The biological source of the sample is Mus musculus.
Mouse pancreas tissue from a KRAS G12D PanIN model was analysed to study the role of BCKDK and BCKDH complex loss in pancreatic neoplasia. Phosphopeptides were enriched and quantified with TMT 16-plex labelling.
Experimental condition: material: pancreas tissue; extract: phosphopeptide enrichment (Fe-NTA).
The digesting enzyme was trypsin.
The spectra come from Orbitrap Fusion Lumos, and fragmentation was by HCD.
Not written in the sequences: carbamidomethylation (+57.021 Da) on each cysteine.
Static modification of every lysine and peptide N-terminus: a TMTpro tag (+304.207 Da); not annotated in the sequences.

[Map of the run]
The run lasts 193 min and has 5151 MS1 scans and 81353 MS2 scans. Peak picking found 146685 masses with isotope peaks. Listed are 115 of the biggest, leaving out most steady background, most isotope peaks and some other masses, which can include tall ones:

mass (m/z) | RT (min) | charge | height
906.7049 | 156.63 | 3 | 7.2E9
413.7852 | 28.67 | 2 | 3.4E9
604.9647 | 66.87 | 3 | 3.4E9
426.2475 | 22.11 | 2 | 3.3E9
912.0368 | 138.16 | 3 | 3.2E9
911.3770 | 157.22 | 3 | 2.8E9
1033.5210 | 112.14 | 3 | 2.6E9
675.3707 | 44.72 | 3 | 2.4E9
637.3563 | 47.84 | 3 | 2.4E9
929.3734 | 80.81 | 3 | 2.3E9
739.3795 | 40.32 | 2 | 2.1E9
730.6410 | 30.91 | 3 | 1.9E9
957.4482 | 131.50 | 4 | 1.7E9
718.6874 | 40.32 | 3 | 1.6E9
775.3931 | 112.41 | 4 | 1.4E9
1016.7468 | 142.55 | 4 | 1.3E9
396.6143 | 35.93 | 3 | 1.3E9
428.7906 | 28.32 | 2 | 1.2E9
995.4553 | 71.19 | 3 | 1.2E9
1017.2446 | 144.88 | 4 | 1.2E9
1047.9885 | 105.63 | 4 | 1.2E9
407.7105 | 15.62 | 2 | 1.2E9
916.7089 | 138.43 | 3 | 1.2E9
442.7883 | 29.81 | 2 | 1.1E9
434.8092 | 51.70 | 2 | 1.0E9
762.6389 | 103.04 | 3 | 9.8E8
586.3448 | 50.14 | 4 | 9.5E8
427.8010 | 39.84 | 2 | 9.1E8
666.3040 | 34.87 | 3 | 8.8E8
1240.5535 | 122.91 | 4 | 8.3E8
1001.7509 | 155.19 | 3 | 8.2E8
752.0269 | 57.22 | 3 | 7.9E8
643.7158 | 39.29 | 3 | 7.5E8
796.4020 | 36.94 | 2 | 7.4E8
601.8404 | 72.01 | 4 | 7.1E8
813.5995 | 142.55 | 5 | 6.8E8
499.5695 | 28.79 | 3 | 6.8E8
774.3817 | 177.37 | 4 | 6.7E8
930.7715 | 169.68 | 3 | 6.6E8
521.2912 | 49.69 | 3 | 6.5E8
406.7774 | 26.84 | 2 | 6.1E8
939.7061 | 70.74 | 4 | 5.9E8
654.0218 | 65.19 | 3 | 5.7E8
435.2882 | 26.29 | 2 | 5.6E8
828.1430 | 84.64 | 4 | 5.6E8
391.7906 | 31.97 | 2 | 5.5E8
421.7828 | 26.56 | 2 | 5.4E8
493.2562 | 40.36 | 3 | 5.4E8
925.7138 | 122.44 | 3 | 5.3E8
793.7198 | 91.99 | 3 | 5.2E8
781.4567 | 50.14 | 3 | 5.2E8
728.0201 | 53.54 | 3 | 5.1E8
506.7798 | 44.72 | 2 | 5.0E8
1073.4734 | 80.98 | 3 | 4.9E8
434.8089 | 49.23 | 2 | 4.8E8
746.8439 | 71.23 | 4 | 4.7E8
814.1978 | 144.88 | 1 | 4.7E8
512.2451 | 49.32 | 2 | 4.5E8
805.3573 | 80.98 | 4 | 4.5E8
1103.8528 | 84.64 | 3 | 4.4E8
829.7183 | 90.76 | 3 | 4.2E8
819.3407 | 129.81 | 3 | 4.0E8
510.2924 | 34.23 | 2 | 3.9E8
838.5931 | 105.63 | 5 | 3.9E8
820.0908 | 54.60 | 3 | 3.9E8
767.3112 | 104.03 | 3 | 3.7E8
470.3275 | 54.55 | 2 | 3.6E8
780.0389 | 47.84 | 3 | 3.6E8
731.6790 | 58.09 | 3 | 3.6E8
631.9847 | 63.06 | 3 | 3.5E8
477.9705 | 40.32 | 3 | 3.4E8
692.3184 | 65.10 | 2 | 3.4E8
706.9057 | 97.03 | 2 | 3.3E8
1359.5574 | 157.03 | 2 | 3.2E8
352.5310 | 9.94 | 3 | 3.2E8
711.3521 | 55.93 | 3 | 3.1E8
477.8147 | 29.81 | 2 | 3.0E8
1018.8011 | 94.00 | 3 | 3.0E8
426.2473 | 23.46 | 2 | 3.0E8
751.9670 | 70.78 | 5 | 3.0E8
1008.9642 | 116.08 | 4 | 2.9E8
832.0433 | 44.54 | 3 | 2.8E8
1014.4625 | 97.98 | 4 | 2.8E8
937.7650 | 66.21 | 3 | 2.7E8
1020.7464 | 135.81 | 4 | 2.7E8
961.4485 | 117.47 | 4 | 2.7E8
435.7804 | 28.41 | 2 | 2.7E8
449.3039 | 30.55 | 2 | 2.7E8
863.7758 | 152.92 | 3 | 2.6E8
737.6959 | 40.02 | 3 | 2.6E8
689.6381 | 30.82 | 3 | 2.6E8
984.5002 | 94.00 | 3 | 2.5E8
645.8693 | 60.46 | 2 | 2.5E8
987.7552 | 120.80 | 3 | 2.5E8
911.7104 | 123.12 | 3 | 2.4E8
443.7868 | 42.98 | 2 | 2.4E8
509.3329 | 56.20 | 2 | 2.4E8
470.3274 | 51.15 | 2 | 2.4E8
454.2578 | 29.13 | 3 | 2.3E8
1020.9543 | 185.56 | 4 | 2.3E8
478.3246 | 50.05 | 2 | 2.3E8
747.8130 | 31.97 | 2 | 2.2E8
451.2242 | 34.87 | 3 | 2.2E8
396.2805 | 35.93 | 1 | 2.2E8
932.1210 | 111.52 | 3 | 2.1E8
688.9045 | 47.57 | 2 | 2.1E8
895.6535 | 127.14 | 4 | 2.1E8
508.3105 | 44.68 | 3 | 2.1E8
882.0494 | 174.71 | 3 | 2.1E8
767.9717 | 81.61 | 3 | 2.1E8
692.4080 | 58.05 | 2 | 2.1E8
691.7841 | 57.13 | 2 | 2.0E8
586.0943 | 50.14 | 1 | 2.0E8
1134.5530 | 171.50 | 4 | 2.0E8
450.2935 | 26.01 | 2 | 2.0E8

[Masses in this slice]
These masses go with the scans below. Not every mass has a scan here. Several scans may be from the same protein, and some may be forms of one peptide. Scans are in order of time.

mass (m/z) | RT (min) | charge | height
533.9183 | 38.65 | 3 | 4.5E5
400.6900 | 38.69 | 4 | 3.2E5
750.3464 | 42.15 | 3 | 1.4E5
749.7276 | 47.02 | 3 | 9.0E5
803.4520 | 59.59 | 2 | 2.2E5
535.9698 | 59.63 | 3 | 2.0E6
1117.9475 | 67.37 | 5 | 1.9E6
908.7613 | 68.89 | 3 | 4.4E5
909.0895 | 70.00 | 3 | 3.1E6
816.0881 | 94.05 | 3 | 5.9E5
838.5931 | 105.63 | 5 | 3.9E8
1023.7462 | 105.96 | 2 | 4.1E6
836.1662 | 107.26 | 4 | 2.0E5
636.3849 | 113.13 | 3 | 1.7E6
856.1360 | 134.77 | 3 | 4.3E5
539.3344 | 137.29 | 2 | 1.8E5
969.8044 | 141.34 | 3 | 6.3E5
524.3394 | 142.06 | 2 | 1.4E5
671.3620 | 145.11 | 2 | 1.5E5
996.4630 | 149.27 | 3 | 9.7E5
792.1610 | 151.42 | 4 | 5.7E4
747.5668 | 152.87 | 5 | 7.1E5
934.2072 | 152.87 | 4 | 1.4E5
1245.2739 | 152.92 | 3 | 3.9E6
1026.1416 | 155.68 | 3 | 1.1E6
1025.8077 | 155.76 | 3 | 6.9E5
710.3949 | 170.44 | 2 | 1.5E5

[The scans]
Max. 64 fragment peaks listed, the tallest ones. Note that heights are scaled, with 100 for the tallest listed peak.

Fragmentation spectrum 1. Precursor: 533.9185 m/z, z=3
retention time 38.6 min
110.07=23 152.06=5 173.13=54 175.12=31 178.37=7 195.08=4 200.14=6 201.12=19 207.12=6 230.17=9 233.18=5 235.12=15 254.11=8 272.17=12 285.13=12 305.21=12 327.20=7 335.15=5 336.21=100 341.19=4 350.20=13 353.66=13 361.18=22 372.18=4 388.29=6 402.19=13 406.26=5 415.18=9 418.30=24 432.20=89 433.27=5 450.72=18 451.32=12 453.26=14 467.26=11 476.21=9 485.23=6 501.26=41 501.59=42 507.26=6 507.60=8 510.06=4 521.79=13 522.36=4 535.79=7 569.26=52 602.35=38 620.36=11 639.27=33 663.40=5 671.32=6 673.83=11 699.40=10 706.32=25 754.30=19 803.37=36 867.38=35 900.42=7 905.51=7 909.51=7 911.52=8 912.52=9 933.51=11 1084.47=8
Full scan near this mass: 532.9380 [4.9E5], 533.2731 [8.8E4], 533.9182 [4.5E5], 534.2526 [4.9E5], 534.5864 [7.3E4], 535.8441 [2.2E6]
ID: LDS[+79.9663]PPHHPCR
Reliability: 99%
Source protein: B box and SPRY domain-containing protein (Bspry, Q80YW5)
Annotated peaks: 110.07 [immonium H], 175.12 [y1], 207.12 [internal PH-CO], 235.12 [internal PH], 285.13 [y4++], 305.21 [cleaved tag], 335.15 [y2], 353.66 [y5++], 372.18 [internal PHH], 402.19 [y6++], 415.18 [y3-NH3], 418.30 [b1], 432.20 [y3], 450.72 [y7++], 467.26 [b6-H3PO4++], 485.23 [y8-H3PO4++], 501.26 [p-H3PO4+++], 501.59 [p-H3PO4+++ iso1], 535.79 [b7-H3PO4++], 569.26 [y4], 602.35 [b3-H3PO4], 699.40 [b4-H3PO4], 706.32 [y5], 803.37 [y6], 900.42 [y7], 933.51 [b6-H3PO4], 1084.47 [y9-H3PO4]

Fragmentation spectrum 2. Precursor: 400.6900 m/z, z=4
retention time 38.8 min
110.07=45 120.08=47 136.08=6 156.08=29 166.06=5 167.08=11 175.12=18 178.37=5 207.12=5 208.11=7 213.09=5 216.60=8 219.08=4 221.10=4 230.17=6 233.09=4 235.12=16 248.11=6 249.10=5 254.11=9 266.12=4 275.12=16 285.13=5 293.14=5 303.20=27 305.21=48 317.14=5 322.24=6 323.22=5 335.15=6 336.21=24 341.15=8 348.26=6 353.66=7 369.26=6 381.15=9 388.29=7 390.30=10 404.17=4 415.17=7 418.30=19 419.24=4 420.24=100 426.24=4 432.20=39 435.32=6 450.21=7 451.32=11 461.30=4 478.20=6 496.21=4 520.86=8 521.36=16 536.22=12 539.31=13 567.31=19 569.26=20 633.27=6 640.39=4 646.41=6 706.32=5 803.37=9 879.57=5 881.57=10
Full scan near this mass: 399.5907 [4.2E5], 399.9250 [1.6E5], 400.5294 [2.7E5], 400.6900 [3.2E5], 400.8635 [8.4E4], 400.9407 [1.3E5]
Same neutral mass as scan 1, at another charge and at about the same time. The peaks in common include that scan's y1, y2, y3, y4, y4++, y5, y5++ and y6.
ID: LDS[+79.9663]PPHHPCR
Reliability: 99%
Source protein: B box and SPRY domain-containing protein (Bspry, Q80YW5)
Annotated peaks: 110.07 [immonium H], 175.12 [y1], 216.60 [y3++], 285.13 [y4++], 305.21 [cleaved tag], 317.14 [y2-H2O], 335.15 [y2], 353.66 [y5++], 390.30 [a1], 415.17 [y3-NH3], 418.30 [b1], 432.20 [y3], 569.26 [y4], 706.32 [y5], 803.37 [y6]

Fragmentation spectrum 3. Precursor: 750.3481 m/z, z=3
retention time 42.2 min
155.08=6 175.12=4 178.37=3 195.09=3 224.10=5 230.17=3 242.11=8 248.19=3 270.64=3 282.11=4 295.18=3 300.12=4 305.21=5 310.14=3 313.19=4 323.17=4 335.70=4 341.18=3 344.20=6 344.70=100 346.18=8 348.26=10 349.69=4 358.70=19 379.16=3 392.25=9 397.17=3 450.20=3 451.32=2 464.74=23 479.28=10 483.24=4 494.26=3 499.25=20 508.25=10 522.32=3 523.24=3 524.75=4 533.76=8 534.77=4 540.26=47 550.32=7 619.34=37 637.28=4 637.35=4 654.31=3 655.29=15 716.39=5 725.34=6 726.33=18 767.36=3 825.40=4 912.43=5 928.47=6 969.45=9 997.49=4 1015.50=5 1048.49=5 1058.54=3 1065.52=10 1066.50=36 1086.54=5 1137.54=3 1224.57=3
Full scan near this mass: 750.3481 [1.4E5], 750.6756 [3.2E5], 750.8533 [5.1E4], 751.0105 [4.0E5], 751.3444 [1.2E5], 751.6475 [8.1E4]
ID: SSAS[+79.9663]PPDSAPGSVANGHGGGR
Reliability: 98%
Source protein: Ubiquitin-associated protein 2 (Ubap2, Q91VX2)
Annotated peaks: 175.12 [y1], 224.10 [internal PGS-H2O], 242.11 [internal PGS], 270.64 [y6++], 282.11 [internal PDS-H2O], 300.12 [internal PDS], 305.21 [cleaved tag], 310.14 [internal PPD], 341.18 [internal PGSV], 346.18 [y4], 392.25 [b1], 397.17 [internal PPDS], 479.28 [b2], 483.24 [y5], 522.32 [a3], 523.24 [y6-NH3], 524.75 [y12-NH3++], 540.26 [y6], 550.32 [b3], 619.34 [b4-H3PO4], 637.28 [y7-NH3], 654.31 [y7], 716.39 [b5-H3PO4], 725.34 [y8], 928.47 [b7-H3PO4], 1015.50 [b8-H3PO4], 1048.49 [y12-NH3], 1065.52 [y12], 1086.54 [b9-H3PO4]

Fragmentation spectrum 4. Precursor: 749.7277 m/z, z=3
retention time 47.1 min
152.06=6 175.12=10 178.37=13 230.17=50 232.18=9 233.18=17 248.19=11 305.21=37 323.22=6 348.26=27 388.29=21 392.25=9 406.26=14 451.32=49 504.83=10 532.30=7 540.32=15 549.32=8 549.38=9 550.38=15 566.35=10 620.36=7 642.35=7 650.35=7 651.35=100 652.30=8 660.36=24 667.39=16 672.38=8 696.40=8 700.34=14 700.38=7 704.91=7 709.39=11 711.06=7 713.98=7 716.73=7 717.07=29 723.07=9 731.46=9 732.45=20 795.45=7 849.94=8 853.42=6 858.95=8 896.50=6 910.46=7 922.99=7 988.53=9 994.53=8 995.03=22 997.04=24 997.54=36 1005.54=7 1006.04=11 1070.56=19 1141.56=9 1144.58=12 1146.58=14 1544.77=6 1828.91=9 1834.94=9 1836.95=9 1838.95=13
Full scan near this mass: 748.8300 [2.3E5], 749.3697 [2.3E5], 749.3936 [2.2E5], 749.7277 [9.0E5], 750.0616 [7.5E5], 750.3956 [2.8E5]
ID: TGS[+79.9663]KDSSTQTDK
Reliability: 98%
Source protein: Angiomotin-like protein 1 (Amotl1, Q9D4H4)
Annotated peaks: 305.21 [cleaved tag], 406.26 [b1], 451.32 [y1], 532.30 [b3-H3PO4], 540.32 [b5-H3PO4++], 549.32 [y2-NH3], 566.35 [y2], 667.39 [y3], 717.07 [p-H3PO4+++], 795.45 [y4], 849.94 [b11-H3PO4++], 896.50 [y5], 1070.56 [y7]

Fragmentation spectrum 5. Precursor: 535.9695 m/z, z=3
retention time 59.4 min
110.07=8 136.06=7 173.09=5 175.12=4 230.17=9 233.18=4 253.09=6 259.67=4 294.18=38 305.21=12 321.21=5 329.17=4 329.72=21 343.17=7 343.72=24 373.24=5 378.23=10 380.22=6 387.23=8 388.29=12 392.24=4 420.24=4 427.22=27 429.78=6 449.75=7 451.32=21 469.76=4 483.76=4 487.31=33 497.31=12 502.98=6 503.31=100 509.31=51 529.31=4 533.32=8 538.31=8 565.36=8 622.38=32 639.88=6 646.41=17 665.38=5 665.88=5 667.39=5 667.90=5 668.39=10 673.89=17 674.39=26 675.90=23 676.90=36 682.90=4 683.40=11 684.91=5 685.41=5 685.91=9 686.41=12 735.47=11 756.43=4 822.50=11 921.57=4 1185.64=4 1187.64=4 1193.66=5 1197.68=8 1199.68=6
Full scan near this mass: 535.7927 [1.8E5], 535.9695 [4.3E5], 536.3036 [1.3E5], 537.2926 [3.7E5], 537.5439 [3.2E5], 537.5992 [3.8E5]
ID: RGS[+79.9663]VSLGNK
Reliability: 99%
Source protein: Sorbitol dehydrogenase (Sord, Q64442)
Annotated peaks: 259.67 [b2++], 294.18 [b3-H3PO4++], 305.21 [cleaved tag], 343.17 [b3++], 343.72 [b4-H3PO4++], 387.23 [b5-H3PO4++], 427.22 [b5-H2O++], 451.32 [y1], 483.76 [b6-H2O++], 503.31 [p-H3PO4+++], 529.31 [b8-H3PO4++], 565.36 [y2], 622.38 [y3], 735.47 [y4], 822.50 [y5], 921.57 [y6]

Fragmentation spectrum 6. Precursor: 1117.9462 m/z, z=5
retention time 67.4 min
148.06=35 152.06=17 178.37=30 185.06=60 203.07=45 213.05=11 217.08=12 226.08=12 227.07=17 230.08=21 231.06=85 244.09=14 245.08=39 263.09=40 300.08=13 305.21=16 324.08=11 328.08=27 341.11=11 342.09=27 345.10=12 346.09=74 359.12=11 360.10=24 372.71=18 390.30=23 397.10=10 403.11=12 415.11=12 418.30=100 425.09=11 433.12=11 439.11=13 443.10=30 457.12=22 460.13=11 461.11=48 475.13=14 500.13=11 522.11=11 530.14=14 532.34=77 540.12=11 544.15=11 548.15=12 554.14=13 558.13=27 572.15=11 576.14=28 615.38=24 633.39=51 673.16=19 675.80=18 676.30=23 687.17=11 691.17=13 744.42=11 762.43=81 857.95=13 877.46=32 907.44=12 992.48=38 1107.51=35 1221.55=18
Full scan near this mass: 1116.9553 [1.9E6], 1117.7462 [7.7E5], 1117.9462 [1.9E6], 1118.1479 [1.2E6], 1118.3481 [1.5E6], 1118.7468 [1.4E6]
ID: unassigned

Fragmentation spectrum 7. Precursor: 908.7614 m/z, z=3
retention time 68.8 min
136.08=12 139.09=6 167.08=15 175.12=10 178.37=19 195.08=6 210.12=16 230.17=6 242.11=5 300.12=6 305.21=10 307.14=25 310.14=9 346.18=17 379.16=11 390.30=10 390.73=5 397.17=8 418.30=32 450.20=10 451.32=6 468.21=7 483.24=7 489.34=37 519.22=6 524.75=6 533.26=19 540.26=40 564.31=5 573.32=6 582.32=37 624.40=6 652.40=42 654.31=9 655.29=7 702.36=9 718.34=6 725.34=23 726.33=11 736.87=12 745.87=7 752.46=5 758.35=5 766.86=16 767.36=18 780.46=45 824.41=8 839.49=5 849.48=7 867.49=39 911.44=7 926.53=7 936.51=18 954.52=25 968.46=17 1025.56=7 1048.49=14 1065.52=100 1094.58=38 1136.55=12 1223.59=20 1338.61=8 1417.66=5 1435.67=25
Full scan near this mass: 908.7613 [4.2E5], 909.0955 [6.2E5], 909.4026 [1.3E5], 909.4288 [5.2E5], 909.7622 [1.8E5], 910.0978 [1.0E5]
Against scan 3, this peptide measures about 475.24 Da heavier. Recurring here: scan 3's y1, y4, y5, y6, y7, y8 and y12. Shifted by that mass: scan 3's b1 to 867.49 (b5 here), b2 to 954.52 (b6 here), b3 to 1025.56 (b7 here).
ID: IAYQSSAS[+79.9663]PPDSAPGSVANGHGGGR
Reliability: 99%
Source protein: Ubiquitin-associated protein 2 (Ubap2, Q91VX2)
Annotated peaks: 136.08 [immonium Y], 175.12 [y1], 242.11 [internal PGS], 300.12 [internal PDS], 305.21 [cleaved tag], 310.14 [internal PPD], 346.18 [y4], 379.16 [internal YQS], 390.30 [a1], 397.17 [internal PPDS], 418.30 [b1], 450.20 [internal AYQS], 468.21 [internal PPDSA], 483.24 [y5], 489.34 [b2], 524.75 [y12-NH3++], 533.26 [y12++], 540.26 [y6], 624.40 [a3], 652.40 [b3], 654.31 [y7], 718.34 [y16++], 725.34 [y8], 752.46 [a4], 758.35 [y17-NH3++], 766.86 [y17++], 767.36 [y17++ iso1], 780.46 [b4], 824.41 [y9], 839.49 [a5], 849.48 [b5-H2O], 867.49 [b5], 911.44 [y10], 926.53 [a6], 936.51 [b6-H2O], 954.52 [b6], 968.46 [y11], 1025.56 [b7], 1048.49 [y12-NH3], 1065.52 [y12], 1094.58 [b8-H3PO4], 1136.55 [y13], 1223.59 [y14], 1338.61 [y15], 1417.66 [y16-H2O], 1435.67 [y16]

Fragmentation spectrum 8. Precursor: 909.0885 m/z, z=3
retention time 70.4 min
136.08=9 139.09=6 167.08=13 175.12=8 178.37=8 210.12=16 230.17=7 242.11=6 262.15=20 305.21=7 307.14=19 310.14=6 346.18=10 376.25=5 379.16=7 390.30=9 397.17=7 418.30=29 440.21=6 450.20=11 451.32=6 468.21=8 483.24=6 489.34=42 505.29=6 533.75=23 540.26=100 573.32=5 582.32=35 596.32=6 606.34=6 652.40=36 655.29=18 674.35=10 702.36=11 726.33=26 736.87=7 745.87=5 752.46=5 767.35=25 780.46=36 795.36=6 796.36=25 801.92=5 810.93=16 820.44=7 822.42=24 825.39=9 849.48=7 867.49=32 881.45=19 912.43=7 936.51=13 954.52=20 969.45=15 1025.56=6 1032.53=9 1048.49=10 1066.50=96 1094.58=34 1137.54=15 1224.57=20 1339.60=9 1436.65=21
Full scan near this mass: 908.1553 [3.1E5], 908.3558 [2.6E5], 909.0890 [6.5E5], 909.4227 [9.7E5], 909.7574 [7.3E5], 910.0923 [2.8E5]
Relative to scan 7, the neutral mass is about 0.98 Da heavier. Shared peaks include that scan's b4, b5, b6, b7, y1, y4, y5 and y6. Shifted by that mass: scan 7's y7 to 655.29, y8 to 726.33, y9 to 825.39, y10 to 912.43, y11 to 969.45.
ID: IAYQSSASPPDS[+79.9663]APGSVAN[+0.9840]GHGGGR
Reliability: 90%
Source protein: Ubiquitin-associated protein 2 (Ubap2, Q91VX2)
Annotated peaks: 136.08 [immonium Y], 175.12 [y1], 242.11 [internal PGS], 305.21 [cleaved tag], 310.14 [internal PPD], 346.18 [y4], 379.16 [internal YQS], 390.30 [a1], 397.17 [internal SPPD], 418.30 [b1], 450.20 [internal AYQS], 483.24 [y5], 489.34 [b2], 533.75 [y12++], 540.26 [y6], 652.40 [b3], 655.29 [y7], 726.33 [y8], 752.46 [a4], 780.46 [b4], 825.39 [y9], 849.48 [b5-H2O], 867.49 [b5], 912.43 [y10], 936.51 [b6-H2O], 954.52 [b6], 969.45 [y11], 1025.56 [b7], 1048.49 [y12-H2O], 1066.50 [y12], 1094.58 [b8-H2O], 1137.54 [y13]

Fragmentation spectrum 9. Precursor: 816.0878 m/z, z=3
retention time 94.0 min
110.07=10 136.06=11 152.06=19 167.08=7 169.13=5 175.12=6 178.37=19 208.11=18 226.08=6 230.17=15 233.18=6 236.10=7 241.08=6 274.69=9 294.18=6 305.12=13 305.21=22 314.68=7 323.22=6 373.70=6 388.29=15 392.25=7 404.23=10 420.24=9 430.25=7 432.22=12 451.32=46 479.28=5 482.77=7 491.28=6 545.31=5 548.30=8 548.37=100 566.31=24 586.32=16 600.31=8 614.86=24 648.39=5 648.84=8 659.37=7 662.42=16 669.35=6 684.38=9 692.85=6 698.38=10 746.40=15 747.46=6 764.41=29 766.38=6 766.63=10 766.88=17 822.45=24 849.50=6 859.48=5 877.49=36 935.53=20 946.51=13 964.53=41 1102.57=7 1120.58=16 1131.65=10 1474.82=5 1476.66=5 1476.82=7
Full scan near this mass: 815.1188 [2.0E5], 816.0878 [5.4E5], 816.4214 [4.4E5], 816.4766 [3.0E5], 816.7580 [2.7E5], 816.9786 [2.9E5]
ID: SSSPTLSSS[+79.9663]PPVLCNPK
Reliability: 90%
Could also be: SSSPTLSS[+79.9663]SPPVLCNPK 5%
Same sequence; the site is what is uncertain.
Source protein: DEP domain-containing mTOR-interacting protein (Deptor, Q570Y9)
Annotated peaks (top candidate): 274.69 [y2++], 294.18 [internal PPV], 305.21 [cleaved tag], 392.25 [b1], 451.32 [y1], 479.28 [b2], 548.30 [b3-H2O], 548.37 [y2], 566.31 [b3], 614.86 [y8++], 662.42 [y3], 746.40 [b5-H2O], 764.41 [b5], 822.45 [y4], 849.50 [a6], 859.48 [b6-H2O], 877.49 [b6], 935.53 [y5], 946.51 [b7-H2O], 964.53 [b7], 1120.58 [b9-H3PO4], 1131.65 [y7]

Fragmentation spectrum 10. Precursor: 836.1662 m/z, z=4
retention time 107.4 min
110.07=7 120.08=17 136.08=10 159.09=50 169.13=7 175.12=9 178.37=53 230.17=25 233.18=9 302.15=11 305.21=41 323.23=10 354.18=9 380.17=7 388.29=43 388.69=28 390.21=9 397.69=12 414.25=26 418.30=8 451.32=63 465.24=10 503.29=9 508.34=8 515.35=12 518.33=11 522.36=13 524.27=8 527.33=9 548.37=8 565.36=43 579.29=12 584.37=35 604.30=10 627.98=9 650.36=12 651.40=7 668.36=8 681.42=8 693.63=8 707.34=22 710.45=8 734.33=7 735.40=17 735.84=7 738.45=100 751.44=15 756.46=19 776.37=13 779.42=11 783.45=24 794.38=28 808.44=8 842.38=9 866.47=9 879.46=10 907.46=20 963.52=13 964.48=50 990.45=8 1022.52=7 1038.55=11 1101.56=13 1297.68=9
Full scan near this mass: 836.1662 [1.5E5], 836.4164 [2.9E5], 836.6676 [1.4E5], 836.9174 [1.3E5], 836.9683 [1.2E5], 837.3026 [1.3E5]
ID: CNQSLGWGDSSKPVSS[+79.9663]PDWNK
Reliability: 60%
Could also be: CNQSLGWGDSSKPVS[+79.9663]SPDWNK 20%; CNQSLGWGDS[+79.9663]SKPVSSPDWNK 10%; CNQSLGWGDSS[+79.9663]KPVSSPDWNK 5%
Same sequence; the site is what is uncertain.
Source protein: Trinucleotide repeat-containing gene 6A protein (Tnrc6a, Q3UHK8)
Annotated peaks (top candidate): 159.09 [immonium W], 305.21 [cleaved tag], 451.32 [y1], 465.24 [b1], 565.36 [y2], 579.29 [b2], 707.34 [b3], 751.44 [y3], 776.37 [b4-H2O], 794.38 [b4], 866.47 [y4], 879.46 [a5], 907.46 [b5], 963.52 [y5], 964.48 [b6]

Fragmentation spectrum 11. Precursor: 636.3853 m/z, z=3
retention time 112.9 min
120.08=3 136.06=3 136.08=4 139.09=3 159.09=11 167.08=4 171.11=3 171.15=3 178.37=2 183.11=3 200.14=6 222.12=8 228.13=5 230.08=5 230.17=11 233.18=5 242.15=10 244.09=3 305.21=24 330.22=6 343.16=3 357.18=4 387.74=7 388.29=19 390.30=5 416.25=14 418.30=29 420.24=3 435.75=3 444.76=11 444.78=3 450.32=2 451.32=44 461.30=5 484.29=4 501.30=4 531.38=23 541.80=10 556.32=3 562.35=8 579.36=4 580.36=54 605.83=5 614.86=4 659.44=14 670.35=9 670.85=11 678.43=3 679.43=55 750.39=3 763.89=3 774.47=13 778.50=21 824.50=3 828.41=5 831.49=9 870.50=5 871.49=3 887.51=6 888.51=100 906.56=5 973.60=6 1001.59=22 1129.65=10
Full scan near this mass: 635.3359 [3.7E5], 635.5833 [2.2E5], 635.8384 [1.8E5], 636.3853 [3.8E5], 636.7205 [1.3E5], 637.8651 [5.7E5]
ID: ILQDGGLQVVEK
Reliability: 99%
Source protein: D-3-phosphoglycerate dehydrogenase (Phgdh, Q61753)
Annotated peaks: 171.11 [internal GL], 200.14 [internal QV-CO], 228.13 [internal QV], 230.08 [internal DGG], 242.15 [internal LQ], 244.09 [internal QD], 305.21 [cleaved tag], 343.16 [internal DGGL], 357.18 [internal LQD], 390.30 [a1], 418.30 [b1], 444.78 [y5-H2O++], 451.32 [y1], 531.38 [b2], 562.35 [y2-H2O], 580.36 [y2], 659.44 [b3], 679.43 [y3], 774.47 [b4], 778.50 [y4], 831.49 [b5], 870.50 [b6-H2O], 871.49 [b6-NH3], 888.51 [b6], 906.56 [y5], 973.60 [a7], 1001.59 [b7], 1129.65 [b8]

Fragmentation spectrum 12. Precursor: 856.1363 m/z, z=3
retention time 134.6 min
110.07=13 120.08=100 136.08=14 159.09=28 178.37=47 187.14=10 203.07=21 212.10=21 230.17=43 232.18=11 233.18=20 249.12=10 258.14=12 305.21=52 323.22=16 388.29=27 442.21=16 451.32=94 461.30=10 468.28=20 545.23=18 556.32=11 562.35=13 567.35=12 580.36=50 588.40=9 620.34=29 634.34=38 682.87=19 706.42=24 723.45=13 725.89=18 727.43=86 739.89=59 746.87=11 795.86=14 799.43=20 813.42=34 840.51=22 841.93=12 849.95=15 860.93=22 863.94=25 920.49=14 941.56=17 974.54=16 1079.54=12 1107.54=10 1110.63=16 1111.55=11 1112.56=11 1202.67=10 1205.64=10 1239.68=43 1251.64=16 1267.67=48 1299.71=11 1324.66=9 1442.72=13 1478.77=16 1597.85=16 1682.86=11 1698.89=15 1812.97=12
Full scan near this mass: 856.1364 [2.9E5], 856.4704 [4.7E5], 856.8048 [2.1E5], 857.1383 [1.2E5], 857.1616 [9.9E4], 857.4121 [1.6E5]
ID: YVRPGGGFEPNFTLFEK
Reliability: 99%
Source protein: Glutathione peroxidase 1 (Gpx1, P11352)
Annotated peaks: 120.08 [immonium F], 136.08 [immonium Y], 212.10 [internal PN], 249.12 [internal FT], 305.21 [cleaved tag], 451.32 [y1], 468.28 [b1], 545.23 [internal PGGGFE], 562.35 [y2-H2O], 567.35 [b2], 580.36 [y2], 634.34 [b9++], 682.87 [b10++], 706.42 [b3-NH3], 723.45 [b3], 727.43 [y3], 739.89 [b11++], 813.42 [b12++], 840.51 [y4], 863.94 [b13++], 920.49 [b14++], 941.56 [y5], 974.54 [b7-NH3], 1202.67 [y7], 1239.68 [a9], 1267.67 [b9], 1478.77 [b11]

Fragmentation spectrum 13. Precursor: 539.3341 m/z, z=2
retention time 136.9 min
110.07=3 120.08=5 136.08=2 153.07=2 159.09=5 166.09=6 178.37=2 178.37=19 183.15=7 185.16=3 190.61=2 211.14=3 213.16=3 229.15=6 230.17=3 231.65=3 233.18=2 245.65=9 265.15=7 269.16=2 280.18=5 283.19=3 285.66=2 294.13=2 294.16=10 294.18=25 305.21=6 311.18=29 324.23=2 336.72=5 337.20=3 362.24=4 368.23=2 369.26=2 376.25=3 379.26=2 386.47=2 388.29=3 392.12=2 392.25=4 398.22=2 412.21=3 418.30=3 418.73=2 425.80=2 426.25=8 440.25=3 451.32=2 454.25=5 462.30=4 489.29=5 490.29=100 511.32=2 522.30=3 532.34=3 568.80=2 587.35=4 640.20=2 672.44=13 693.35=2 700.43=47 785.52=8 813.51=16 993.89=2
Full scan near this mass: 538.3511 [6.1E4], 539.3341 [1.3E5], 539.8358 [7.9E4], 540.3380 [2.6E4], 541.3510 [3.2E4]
ID: GQPLLVF
Reliability: 98%
Source protein: D-3-phosphoglycerate dehydrogenase (Phgdh, Q61753)
Annotated peaks: 120.08 [immonium F], 166.09 [y1], 183.15 [internal PL-CO], 185.16 [internal LV-CO], 211.14 [internal PL], 213.16 [internal LV], 265.15 [y2], 305.21 [cleaved tag], 324.23 [internal PLL], 362.24 [b1], 462.30 [a2], 490.29 [b2], 587.35 [b3], 672.44 [a4], 700.43 [b4], 785.52 [a5], 813.51 [b5]

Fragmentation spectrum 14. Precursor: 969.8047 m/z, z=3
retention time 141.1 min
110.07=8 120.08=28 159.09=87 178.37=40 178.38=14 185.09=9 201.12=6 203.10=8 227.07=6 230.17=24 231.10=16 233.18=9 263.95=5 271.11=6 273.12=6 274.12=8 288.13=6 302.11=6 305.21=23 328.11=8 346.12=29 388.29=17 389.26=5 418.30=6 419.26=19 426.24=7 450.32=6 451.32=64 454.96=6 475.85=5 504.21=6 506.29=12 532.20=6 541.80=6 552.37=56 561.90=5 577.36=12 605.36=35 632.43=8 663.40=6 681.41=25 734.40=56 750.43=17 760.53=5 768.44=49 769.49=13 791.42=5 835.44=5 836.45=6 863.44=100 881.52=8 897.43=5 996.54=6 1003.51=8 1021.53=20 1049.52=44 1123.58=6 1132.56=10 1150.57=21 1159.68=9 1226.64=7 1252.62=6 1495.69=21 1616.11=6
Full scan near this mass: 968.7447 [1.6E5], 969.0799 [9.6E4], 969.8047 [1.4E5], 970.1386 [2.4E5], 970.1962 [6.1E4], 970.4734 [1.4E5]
ID: NSVEEWTTEDWTEDLSETK
Reliability: 99%
Source protein: Ubiquitin-associated protein 2 (Ubap2, Q91VX2)
Annotated peaks: 159.09 [immonium W], 185.09 [internal TT-H2O], 201.12 [internal LS], 203.10 [internal TT], 231.10 [internal TE], 274.12 [internal DW-CO], 288.13 [internal WT], 302.11 [internal DW], 305.21 [cleaved tag], 328.11 [internal TED-H2O], 346.12 [internal TED], 419.26 [b1], 451.32 [y1], 506.29 [b2], 532.20 [internal TEDW], 552.37 [y2], 577.36 [a3], 605.36 [b3], 663.40 [y3-H2O], 681.41 [y3], 734.40 [b4], 750.43 [y4-H2O], 768.44 [y4], 835.44 [a5], 863.44 [b5], 881.52 [y5], 996.54 [y6], 1021.53 [a6], 1049.52 [b6], 1132.56 [b7-H2O], 1150.57 [b7], 1226.64 [y8], 1495.69 [b10]

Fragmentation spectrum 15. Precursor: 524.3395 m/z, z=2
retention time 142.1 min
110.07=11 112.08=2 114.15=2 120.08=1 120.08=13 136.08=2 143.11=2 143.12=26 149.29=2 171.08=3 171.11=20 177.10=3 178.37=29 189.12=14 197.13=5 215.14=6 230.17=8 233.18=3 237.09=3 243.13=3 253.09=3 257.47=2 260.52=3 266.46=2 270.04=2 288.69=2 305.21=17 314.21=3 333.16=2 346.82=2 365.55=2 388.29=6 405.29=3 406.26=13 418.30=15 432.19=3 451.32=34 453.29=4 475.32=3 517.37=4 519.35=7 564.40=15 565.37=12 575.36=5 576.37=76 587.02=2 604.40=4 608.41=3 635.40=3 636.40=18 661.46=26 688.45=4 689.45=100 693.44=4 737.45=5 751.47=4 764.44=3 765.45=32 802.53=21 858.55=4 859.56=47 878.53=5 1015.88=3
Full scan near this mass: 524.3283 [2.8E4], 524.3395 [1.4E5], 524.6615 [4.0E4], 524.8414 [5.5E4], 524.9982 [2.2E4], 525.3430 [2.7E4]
ID: TLGILGLG
Reliability: 95%
Could also be: TLGIIGLG 5%
The I/L forms fit the peaks equally well.
Source protein: D-3-phosphoglycerate dehydrogenase (Phgdh, Q61753) (or a close relative)
Annotated peaks (top candidate): 171.11 [y2-H2O], 189.12 [y2], 305.21 [cleaved tag], 406.26 [b1], 519.35 [b2], 576.37 [b3], 661.46 [a4], 689.45 [b4], 802.53 [b5], 859.56 [b6]

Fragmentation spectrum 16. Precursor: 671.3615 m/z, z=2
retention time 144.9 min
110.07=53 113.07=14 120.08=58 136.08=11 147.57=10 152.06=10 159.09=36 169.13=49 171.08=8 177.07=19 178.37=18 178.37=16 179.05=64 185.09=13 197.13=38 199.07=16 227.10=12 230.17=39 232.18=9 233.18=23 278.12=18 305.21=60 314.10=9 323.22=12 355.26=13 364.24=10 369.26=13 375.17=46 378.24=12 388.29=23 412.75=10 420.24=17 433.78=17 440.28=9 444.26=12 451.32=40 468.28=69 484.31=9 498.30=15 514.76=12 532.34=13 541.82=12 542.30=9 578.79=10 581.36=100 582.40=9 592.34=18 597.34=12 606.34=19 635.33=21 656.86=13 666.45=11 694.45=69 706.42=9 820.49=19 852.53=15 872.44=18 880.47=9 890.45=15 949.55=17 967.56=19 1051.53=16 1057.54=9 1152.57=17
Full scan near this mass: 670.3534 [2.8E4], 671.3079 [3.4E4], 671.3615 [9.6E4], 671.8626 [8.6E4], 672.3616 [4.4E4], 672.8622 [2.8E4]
ID: YIIWSPVC
Reliability: 99%
Source protein: Glutathione peroxidase 1 (Gpx1, P11352)
Annotated peaks: 136.08 [immonium Y], 159.09 [immonium W], 179.05 [y1], 278.12 [y2], 305.21 [cleaved tag], 375.17 [y3], 440.28 [a1], 468.28 [b1], 581.36 [b2], 666.45 [a3], 694.45 [b3], 949.55 [b5-H2O], 967.56 [b5]

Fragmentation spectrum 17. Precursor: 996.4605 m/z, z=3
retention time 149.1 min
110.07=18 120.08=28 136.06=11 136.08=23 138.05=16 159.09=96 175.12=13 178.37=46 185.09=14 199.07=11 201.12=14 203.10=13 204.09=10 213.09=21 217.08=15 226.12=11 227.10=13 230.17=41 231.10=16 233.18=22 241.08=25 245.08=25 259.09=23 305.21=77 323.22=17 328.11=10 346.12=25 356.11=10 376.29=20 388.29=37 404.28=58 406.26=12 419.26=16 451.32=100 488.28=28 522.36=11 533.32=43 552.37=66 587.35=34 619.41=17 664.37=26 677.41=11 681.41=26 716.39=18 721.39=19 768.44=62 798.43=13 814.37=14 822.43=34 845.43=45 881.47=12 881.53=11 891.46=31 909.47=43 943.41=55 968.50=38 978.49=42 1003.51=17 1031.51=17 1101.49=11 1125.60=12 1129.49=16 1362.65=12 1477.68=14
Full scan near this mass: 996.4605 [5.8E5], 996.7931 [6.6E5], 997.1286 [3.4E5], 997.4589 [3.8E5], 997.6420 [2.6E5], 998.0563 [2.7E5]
Compared with scan 14, this peptide measures about 79.97 Da heavier. Recurring here: scan 14's b1, y1, y2, y3, y4 and y5. Shifted by that mass: scan 14's b4 to 814.37, b5 to 943.41, b6 to 1129.49.
ID: NS[+79.9663]VEEWTTEDWTEDLSETK
Reliability: 99%
Source protein: Ubiquitin-associated protein 2 (Ubap2, Q91VX2)
Annotated peaks: 159.09 [immonium W], 305.21 [cleaved tag], 328.11 [internal TED-H2O], 346.12 [internal TED], 419.26 [b1], 451.32 [y1], 488.28 [b2-H3PO4], 552.37 [y2], 587.35 [b3-H3PO4], 681.41 [y3], 716.39 [b4-H3PO4], 768.44 [y4], 814.37 [b4], 845.43 [b5-H3PO4], 881.53 [y5], 943.41 [b5], 1031.51 [b6-H3PO4], 1101.49 [a6], 1125.60 [y7], 1129.49 [b6], 1362.65 [b9-H3PO4], 1477.68 [b10-H3PO4]

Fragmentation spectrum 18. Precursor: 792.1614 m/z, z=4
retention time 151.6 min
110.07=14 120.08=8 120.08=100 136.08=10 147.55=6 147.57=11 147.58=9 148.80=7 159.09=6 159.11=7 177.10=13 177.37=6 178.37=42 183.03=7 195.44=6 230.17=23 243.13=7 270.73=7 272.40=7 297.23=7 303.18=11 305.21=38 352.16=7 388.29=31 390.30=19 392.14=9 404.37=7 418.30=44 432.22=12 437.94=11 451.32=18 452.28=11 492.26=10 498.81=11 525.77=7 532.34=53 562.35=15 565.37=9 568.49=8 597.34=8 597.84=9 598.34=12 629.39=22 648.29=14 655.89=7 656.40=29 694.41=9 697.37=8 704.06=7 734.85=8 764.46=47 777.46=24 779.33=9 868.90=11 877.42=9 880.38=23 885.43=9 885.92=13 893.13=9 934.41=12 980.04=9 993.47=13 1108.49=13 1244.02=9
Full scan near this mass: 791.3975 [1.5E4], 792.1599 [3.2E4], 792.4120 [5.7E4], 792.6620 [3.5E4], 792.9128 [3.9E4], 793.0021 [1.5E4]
ID: FLEANKIEFEEVDITMSEEQR
Reliability: 99%
Source protein: SH3 domain-binding glutamic acid-rich-like protein 2 (Sh3bgrl2, Q8BG73)
Annotated peaks: 120.08 [immonium F], 303.18 [y2], 305.21 [cleaved tag], 432.22 [y3], 452.28 [b1], 565.37 [b2], 648.29 [y5], 656.40 [b6++], 694.41 [b3], 777.46 [b8++], 779.33 [y6], 880.38 [y7], 980.04 [b11++], 993.47 [y8], 1108.49 [y9]

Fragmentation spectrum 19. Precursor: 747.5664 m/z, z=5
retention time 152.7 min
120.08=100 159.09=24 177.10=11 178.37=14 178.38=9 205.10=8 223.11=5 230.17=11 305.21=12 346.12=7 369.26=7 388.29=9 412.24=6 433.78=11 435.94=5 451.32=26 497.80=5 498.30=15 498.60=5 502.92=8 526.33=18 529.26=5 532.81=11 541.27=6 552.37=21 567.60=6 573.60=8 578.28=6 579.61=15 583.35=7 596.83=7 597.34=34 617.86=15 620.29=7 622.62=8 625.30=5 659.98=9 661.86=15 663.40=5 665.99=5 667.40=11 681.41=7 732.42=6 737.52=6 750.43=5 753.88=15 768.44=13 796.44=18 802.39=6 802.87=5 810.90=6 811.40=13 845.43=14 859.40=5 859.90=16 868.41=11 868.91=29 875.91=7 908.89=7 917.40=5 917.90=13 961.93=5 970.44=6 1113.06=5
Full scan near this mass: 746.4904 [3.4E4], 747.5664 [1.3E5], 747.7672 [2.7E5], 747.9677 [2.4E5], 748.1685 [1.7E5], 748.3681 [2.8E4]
Against scan 17, the neutral mass is about 746.44 Da heavier. Shared peaks include scan 17's y1, y2, y3 and y4.
ID: GAWKNS[+79.9663]VEEWTTEDWTEDLSETK
Reliability: 90%
Source protein: Ubiquitin-associated protein 2 (Ubap2, Q91VX2)
Annotated peaks: 159.09 [immonium W], 305.21 [cleaved tag], 346.12 [internal TED], 451.32 [y1], 526.33 [b4++], 552.37 [y2], 583.35 [b5++], 617.86 [b6-H3PO4++], 663.40 [y3-H2O], 667.40 [b7-H3PO4++], 681.41 [y3], 750.43 [y4-H2O], 768.44 [y4], 796.44 [b9-H3PO4++], 845.43 [b9++]

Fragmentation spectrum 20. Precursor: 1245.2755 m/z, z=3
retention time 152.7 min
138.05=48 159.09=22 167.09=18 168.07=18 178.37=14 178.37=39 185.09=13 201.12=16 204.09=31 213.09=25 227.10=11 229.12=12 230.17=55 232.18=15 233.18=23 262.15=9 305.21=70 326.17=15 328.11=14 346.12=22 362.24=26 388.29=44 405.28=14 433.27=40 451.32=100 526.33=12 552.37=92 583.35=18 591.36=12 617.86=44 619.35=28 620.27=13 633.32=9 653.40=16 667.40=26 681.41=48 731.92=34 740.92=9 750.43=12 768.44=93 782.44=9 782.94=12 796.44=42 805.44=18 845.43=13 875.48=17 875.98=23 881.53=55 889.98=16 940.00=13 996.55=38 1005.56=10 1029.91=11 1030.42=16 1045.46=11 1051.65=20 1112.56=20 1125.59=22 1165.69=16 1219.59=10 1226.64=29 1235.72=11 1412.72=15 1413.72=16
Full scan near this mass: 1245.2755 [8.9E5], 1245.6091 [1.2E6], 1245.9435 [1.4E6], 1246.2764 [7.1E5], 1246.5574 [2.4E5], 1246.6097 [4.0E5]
The same neutral mass as scan 19, at another charge and at about the same time. Shared peaks include that scan's b4++, b5++, b9++, y1, y2, y3 and y4.
ID: GAWKNS[+79.9663]VEEWTTEDWTEDLSETK
Reliability: 99%
Source protein: Ubiquitin-associated protein 2 (Ubap2, Q91VX2)
Annotated peaks: 159.09 [immonium W], 201.12 [internal LS], 229.12 [internal VE], 305.21 [cleaved tag], 328.11 [internal TED-H2O], 346.12 [internal TED], 362.24 [b1], 405.28 [a2], 433.27 [b2], 451.32 [y1], 526.33 [b4++], 552.37 [y2], 583.35 [b5++], 591.36 [a3], 617.86 [b6-H3PO4++], 619.35 [b3], 667.40 [b7-H3PO4++], 681.41 [y3], 731.92 [b8-H3PO4++], 750.43 [y4-H2O], 768.44 [y4], 796.44 [b9-H3PO4++], 845.43 [b9++], 881.53 [y5], 940.00 [b11-H3PO4++], 996.55 [y6], 1051.65 [b4], 1112.56 [b14-H3PO4++], 1125.59 [y7], 1165.69 [b5], 1226.64 [y8], 1412.72 [y9], 1413.72 [y9 iso1]

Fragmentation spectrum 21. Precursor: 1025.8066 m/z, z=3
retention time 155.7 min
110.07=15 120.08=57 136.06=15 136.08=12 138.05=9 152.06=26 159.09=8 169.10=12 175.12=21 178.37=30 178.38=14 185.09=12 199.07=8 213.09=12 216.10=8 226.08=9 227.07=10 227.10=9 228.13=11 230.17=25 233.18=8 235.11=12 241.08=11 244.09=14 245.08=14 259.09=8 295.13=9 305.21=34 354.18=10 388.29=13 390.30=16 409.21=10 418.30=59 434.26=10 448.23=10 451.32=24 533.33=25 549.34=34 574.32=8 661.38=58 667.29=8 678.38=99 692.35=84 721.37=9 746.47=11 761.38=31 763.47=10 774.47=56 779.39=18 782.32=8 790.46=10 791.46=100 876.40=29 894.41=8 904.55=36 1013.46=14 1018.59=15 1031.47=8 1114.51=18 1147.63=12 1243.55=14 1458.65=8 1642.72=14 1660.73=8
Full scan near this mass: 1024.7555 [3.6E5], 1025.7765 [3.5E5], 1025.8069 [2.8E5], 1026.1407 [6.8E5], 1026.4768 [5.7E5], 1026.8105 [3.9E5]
ID: LMELLNETSPSSQETHDS[+79.9663]PFCLR
Reliability: 50%
Could also be: LMELLNETSPSSQET[+79.9663]HDSPFCLR 45%
Same sequence; the site is what is uncertain.
Source protein: DEP domain-containing mTOR-interacting protein (Deptor, Q570Y9)
Annotated peaks (top candidate): 110.07 [immonium H], 120.08 [immonium F], 175.12 [y1], 185.09 [internal SP], 216.10 [internal SQ], 226.08 [internal NE-H2O], 228.13 [internal LN], 244.09 [internal NE], 305.21 [cleaved tag], 390.30 [a1], 418.30 [b1], 448.23 [y3], 549.34 [b2], 678.38 [b3], 692.35 [y5], 761.38 [y6-H3PO4], 763.47 [a4], 791.46 [b4], 876.40 [y7-H3PO4], 904.55 [b5], 1013.46 [y8-H3PO4], 1018.59 [b6], 1114.51 [y9-H3PO4], 1147.63 [b7], 1243.55 [y10-H3PO4], 1458.65 [y12-H3PO4], 1642.72 [y14-H3PO4]

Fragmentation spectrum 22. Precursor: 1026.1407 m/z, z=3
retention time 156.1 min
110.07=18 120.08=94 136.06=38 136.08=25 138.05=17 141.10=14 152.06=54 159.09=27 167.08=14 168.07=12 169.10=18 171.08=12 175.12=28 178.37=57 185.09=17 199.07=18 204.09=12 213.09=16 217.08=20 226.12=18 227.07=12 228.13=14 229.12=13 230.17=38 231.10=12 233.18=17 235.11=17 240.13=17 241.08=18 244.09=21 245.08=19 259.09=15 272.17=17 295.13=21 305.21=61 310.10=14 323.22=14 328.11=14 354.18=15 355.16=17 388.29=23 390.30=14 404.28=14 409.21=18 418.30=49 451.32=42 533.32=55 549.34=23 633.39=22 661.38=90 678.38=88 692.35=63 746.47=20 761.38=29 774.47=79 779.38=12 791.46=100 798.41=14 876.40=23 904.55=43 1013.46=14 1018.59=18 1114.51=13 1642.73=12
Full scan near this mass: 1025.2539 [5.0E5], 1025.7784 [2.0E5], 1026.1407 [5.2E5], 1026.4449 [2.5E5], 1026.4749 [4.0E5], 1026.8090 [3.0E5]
ID: LMELLNETSPSSQETHDS[+79.9663]PFCLR via the M+1 peak
Reliability: 98%
Source protein: DEP domain-containing mTOR-interacting protein (Deptor, Q570Y9)
Annotated peaks: 110.07 [immonium H], 120.08 [immonium F], 175.12 [y1], 305.21 [cleaved tag], 390.30 [a1], 418.30 [b1], 549.34 [b2], 678.38 [b3], 692.35 [y5], 761.38 [y6-H3PO4], 791.46 [b4], 876.40 [y7-H3PO4], 904.55 [b5], 1013.46 [y8-H3PO4], 1018.59 [b6], 1114.51 [y9-H3PO4], 1642.73 [y14-H3PO4]

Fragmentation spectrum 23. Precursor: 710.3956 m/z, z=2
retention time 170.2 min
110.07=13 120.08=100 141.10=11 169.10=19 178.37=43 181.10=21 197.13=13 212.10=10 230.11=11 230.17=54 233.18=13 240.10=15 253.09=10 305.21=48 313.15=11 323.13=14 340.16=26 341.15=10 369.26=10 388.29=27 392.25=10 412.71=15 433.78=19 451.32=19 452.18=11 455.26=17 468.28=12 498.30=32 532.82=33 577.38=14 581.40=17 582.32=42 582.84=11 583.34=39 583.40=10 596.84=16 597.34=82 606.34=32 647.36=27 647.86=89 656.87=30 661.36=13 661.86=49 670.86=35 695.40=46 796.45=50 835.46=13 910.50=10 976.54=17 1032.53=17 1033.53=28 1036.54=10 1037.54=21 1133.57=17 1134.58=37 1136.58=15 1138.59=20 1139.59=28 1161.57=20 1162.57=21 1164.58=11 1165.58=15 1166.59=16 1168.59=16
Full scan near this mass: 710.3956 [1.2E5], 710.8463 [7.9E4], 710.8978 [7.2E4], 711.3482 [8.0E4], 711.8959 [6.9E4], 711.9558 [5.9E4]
ID: YNLTPTIFF
Reliability: 60%
Source protein: Sorbitol dehydrogenase (Sord, Q64442), if the peptide is right
Annotated peaks: 120.08 [immonium F], 305.21 [cleaved tag], 313.15 [y2], 468.28 [b1], 582.32 [b2], 695.40 [b3], 796.45 [b4], 976.54 [b6-H2O]

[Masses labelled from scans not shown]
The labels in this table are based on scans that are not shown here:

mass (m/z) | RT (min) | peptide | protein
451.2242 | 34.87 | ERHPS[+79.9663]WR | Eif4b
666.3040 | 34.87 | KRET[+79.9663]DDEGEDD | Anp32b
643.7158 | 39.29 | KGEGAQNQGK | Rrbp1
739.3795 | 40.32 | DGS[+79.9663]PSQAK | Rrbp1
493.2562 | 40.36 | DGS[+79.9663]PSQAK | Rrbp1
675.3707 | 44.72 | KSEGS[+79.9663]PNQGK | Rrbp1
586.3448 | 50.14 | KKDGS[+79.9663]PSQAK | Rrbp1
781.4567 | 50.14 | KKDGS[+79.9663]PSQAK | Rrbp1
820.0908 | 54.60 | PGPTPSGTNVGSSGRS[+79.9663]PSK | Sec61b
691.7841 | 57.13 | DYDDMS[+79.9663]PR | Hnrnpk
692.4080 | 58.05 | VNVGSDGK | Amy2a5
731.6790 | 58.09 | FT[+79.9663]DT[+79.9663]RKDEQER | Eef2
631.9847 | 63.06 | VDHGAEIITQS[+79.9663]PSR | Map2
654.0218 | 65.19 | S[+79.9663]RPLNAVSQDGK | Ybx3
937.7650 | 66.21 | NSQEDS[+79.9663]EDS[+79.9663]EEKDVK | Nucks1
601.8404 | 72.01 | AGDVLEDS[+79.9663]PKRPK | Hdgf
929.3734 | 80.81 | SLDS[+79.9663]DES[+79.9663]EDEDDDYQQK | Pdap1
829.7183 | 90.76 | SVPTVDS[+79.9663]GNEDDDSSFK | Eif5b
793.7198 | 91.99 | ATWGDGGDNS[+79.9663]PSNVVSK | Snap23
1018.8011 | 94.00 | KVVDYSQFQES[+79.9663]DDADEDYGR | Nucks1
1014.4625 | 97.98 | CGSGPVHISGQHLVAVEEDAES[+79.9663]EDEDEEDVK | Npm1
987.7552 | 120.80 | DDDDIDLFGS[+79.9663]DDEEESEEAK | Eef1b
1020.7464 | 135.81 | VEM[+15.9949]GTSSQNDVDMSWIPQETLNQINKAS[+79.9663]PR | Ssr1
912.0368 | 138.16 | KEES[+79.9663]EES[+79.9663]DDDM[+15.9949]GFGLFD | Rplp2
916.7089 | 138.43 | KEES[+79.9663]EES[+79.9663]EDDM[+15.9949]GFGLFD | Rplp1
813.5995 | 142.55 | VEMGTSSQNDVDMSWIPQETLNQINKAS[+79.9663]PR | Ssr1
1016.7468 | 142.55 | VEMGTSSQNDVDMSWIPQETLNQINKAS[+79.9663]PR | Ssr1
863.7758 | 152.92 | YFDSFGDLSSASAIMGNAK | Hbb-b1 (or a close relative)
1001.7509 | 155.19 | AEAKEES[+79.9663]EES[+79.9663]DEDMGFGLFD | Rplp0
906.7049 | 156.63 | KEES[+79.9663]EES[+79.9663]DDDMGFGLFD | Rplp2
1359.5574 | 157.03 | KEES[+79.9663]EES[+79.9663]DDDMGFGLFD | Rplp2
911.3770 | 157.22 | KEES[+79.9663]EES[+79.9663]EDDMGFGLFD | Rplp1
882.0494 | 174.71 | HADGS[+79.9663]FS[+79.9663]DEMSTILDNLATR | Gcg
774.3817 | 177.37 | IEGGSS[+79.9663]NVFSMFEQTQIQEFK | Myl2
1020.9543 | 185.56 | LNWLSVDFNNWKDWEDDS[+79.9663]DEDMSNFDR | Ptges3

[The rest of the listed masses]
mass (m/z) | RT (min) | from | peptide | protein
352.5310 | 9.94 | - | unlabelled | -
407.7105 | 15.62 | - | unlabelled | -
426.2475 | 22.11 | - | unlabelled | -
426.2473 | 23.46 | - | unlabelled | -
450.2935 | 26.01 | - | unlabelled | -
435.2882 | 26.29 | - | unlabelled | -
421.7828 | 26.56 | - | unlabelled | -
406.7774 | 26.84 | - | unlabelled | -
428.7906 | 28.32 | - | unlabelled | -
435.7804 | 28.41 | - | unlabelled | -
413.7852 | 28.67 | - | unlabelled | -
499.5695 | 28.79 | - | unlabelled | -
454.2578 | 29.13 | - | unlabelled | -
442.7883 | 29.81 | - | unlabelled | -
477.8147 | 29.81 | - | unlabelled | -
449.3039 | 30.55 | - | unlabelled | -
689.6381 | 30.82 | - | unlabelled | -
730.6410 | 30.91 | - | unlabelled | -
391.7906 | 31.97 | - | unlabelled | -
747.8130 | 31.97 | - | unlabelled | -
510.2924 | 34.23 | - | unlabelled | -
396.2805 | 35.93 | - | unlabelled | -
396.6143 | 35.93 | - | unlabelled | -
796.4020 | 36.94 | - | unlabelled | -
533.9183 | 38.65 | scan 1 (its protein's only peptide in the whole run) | LDS[+79.9663]PPHHPCR | Bspry (rests on one peptide)
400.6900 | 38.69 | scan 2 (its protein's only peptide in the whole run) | LDS[+79.9663]PPHHPCR | Bspry (rests on one peptide)
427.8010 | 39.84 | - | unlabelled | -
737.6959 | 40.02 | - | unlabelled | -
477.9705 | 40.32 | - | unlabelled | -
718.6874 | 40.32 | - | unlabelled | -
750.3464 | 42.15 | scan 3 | SSAS[+79.9663]PPDSAPGSVANGHGGGR | Ubap2
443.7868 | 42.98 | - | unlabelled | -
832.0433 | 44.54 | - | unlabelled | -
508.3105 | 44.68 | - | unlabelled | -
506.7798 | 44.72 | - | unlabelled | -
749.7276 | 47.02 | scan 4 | TGS[+79.9663]KDSSTQTDK | Amotl1
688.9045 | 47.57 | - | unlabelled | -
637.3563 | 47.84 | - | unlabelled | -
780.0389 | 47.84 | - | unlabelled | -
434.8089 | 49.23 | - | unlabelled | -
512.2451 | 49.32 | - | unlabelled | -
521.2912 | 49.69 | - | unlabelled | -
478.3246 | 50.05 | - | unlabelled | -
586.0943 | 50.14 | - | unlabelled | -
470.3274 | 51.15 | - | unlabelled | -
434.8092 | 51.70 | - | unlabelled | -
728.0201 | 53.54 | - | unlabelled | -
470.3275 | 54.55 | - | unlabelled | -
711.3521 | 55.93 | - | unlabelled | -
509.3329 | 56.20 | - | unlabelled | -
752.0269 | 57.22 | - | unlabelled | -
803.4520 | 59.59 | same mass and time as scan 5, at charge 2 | RGS[+79.9663]VSLGNK | Sord
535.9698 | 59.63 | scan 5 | RGS[+79.9663]VSLGNK | Sord
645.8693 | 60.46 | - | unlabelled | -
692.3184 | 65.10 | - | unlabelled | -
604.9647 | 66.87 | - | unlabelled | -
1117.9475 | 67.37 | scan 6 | unlabelled | -
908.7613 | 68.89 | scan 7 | IAYQSSAS[+79.9663]PPDSAPGSVANGHGGGR | Ubap2
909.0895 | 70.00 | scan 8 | IAYQSSASPPDS[+79.9663]APGSVAN[+0.9840]GHGGGR | Ubap2
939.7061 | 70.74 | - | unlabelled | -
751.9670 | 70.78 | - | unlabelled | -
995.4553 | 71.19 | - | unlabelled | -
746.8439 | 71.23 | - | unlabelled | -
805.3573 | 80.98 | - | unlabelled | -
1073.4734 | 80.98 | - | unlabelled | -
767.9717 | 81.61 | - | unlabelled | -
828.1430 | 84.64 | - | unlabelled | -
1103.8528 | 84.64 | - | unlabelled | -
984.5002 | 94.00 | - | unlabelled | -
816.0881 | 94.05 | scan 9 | SSSPTLSSS[+79.9663]PPVLCNPK (site uncertain) | Deptor
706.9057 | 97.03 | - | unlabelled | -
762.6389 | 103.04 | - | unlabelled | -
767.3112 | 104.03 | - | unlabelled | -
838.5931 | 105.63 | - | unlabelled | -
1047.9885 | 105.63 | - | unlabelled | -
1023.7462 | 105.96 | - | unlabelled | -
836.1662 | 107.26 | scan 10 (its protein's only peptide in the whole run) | CNQSLGWGDSSKPVSS[+79.9663]PDWNK (site uncertain) | Tnrc6a (rests on one peptide)
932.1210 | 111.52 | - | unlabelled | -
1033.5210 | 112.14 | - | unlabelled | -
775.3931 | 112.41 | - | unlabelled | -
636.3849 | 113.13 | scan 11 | ILQDGGLQVVEK | Phgdh
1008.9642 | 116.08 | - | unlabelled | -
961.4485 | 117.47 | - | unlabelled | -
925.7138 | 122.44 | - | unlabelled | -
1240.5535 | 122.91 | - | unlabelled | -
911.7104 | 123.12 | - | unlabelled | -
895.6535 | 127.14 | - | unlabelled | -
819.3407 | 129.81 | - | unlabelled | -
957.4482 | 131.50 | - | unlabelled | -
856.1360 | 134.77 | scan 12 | YVRPGGGFEPNFTLFEK | Gpx1
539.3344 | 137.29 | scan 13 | GQPLLVF | Phgdh
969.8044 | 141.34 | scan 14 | NSVEEWTTEDWTEDLSETK | Ubap2
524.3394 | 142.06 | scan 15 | TLGILGLG | Phgdh (or a close relative)
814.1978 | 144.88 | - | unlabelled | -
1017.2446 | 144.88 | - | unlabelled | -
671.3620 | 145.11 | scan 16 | YIIWSPVC | Gpx1
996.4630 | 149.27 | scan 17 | NS[+79.9663]VEEWTTEDWTEDLSETK | Ubap2
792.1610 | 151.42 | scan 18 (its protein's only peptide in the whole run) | FLEANKIEFEEVDITMSEEQR | Sh3bgrl2 (rests on one peptide)
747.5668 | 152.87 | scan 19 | GAWKNS[+79.9663]VEEWTTEDWTEDLSETK | Ubap2
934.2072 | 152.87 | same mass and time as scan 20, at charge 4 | GAWKNS[+79.9663]VEEWTTEDWTEDLSETK | Ubap2
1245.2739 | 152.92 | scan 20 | GAWKNS[+79.9663]VEEWTTEDWTEDLSETK | Ubap2
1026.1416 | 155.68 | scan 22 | LMELLNETSPSSQETHDS[+79.9663]PFCLR via the M+1 peak | Deptor
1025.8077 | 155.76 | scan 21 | LMELLNETSPSSQETHDS[+79.9663]PFCLR (site uncertain) | Deptor
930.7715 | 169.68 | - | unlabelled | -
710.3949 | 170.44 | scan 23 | YNLTPTIFF (uncertain) | Sord, if the peptide is right
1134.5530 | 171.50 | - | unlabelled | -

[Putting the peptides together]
- Scans 3, 7, 8, 14, 17, 19 and 20: 4 peptides of Ubiquitin-associated protein 2 (Ubap2, Q91VX2). These scans cover residues 249-271 and 627-651 of its 1132 residues.
- Scans 9, 21 and 22: 2 peptides of DEP domain-containing mTOR-interacting protein (Deptor, Q570Y9). These scans cover residues 227-249 and 291-307 of its 409 residues.
- Scans 11, 13 and 15: 3 peptides of D-3-phosphoglycerate dehydrogenase (Phgdh, Q61753). These scans cover residues 22-33, 147-154 and 462-468 of its 533 residues. 1 of the peptides could also come from a close relative.
- Scans 12 and 16: 2 peptides of Glutathione peroxidase 1 (Gpx1, P11352). These scans cover residues 96-112 and 147-154 of its 201 residues.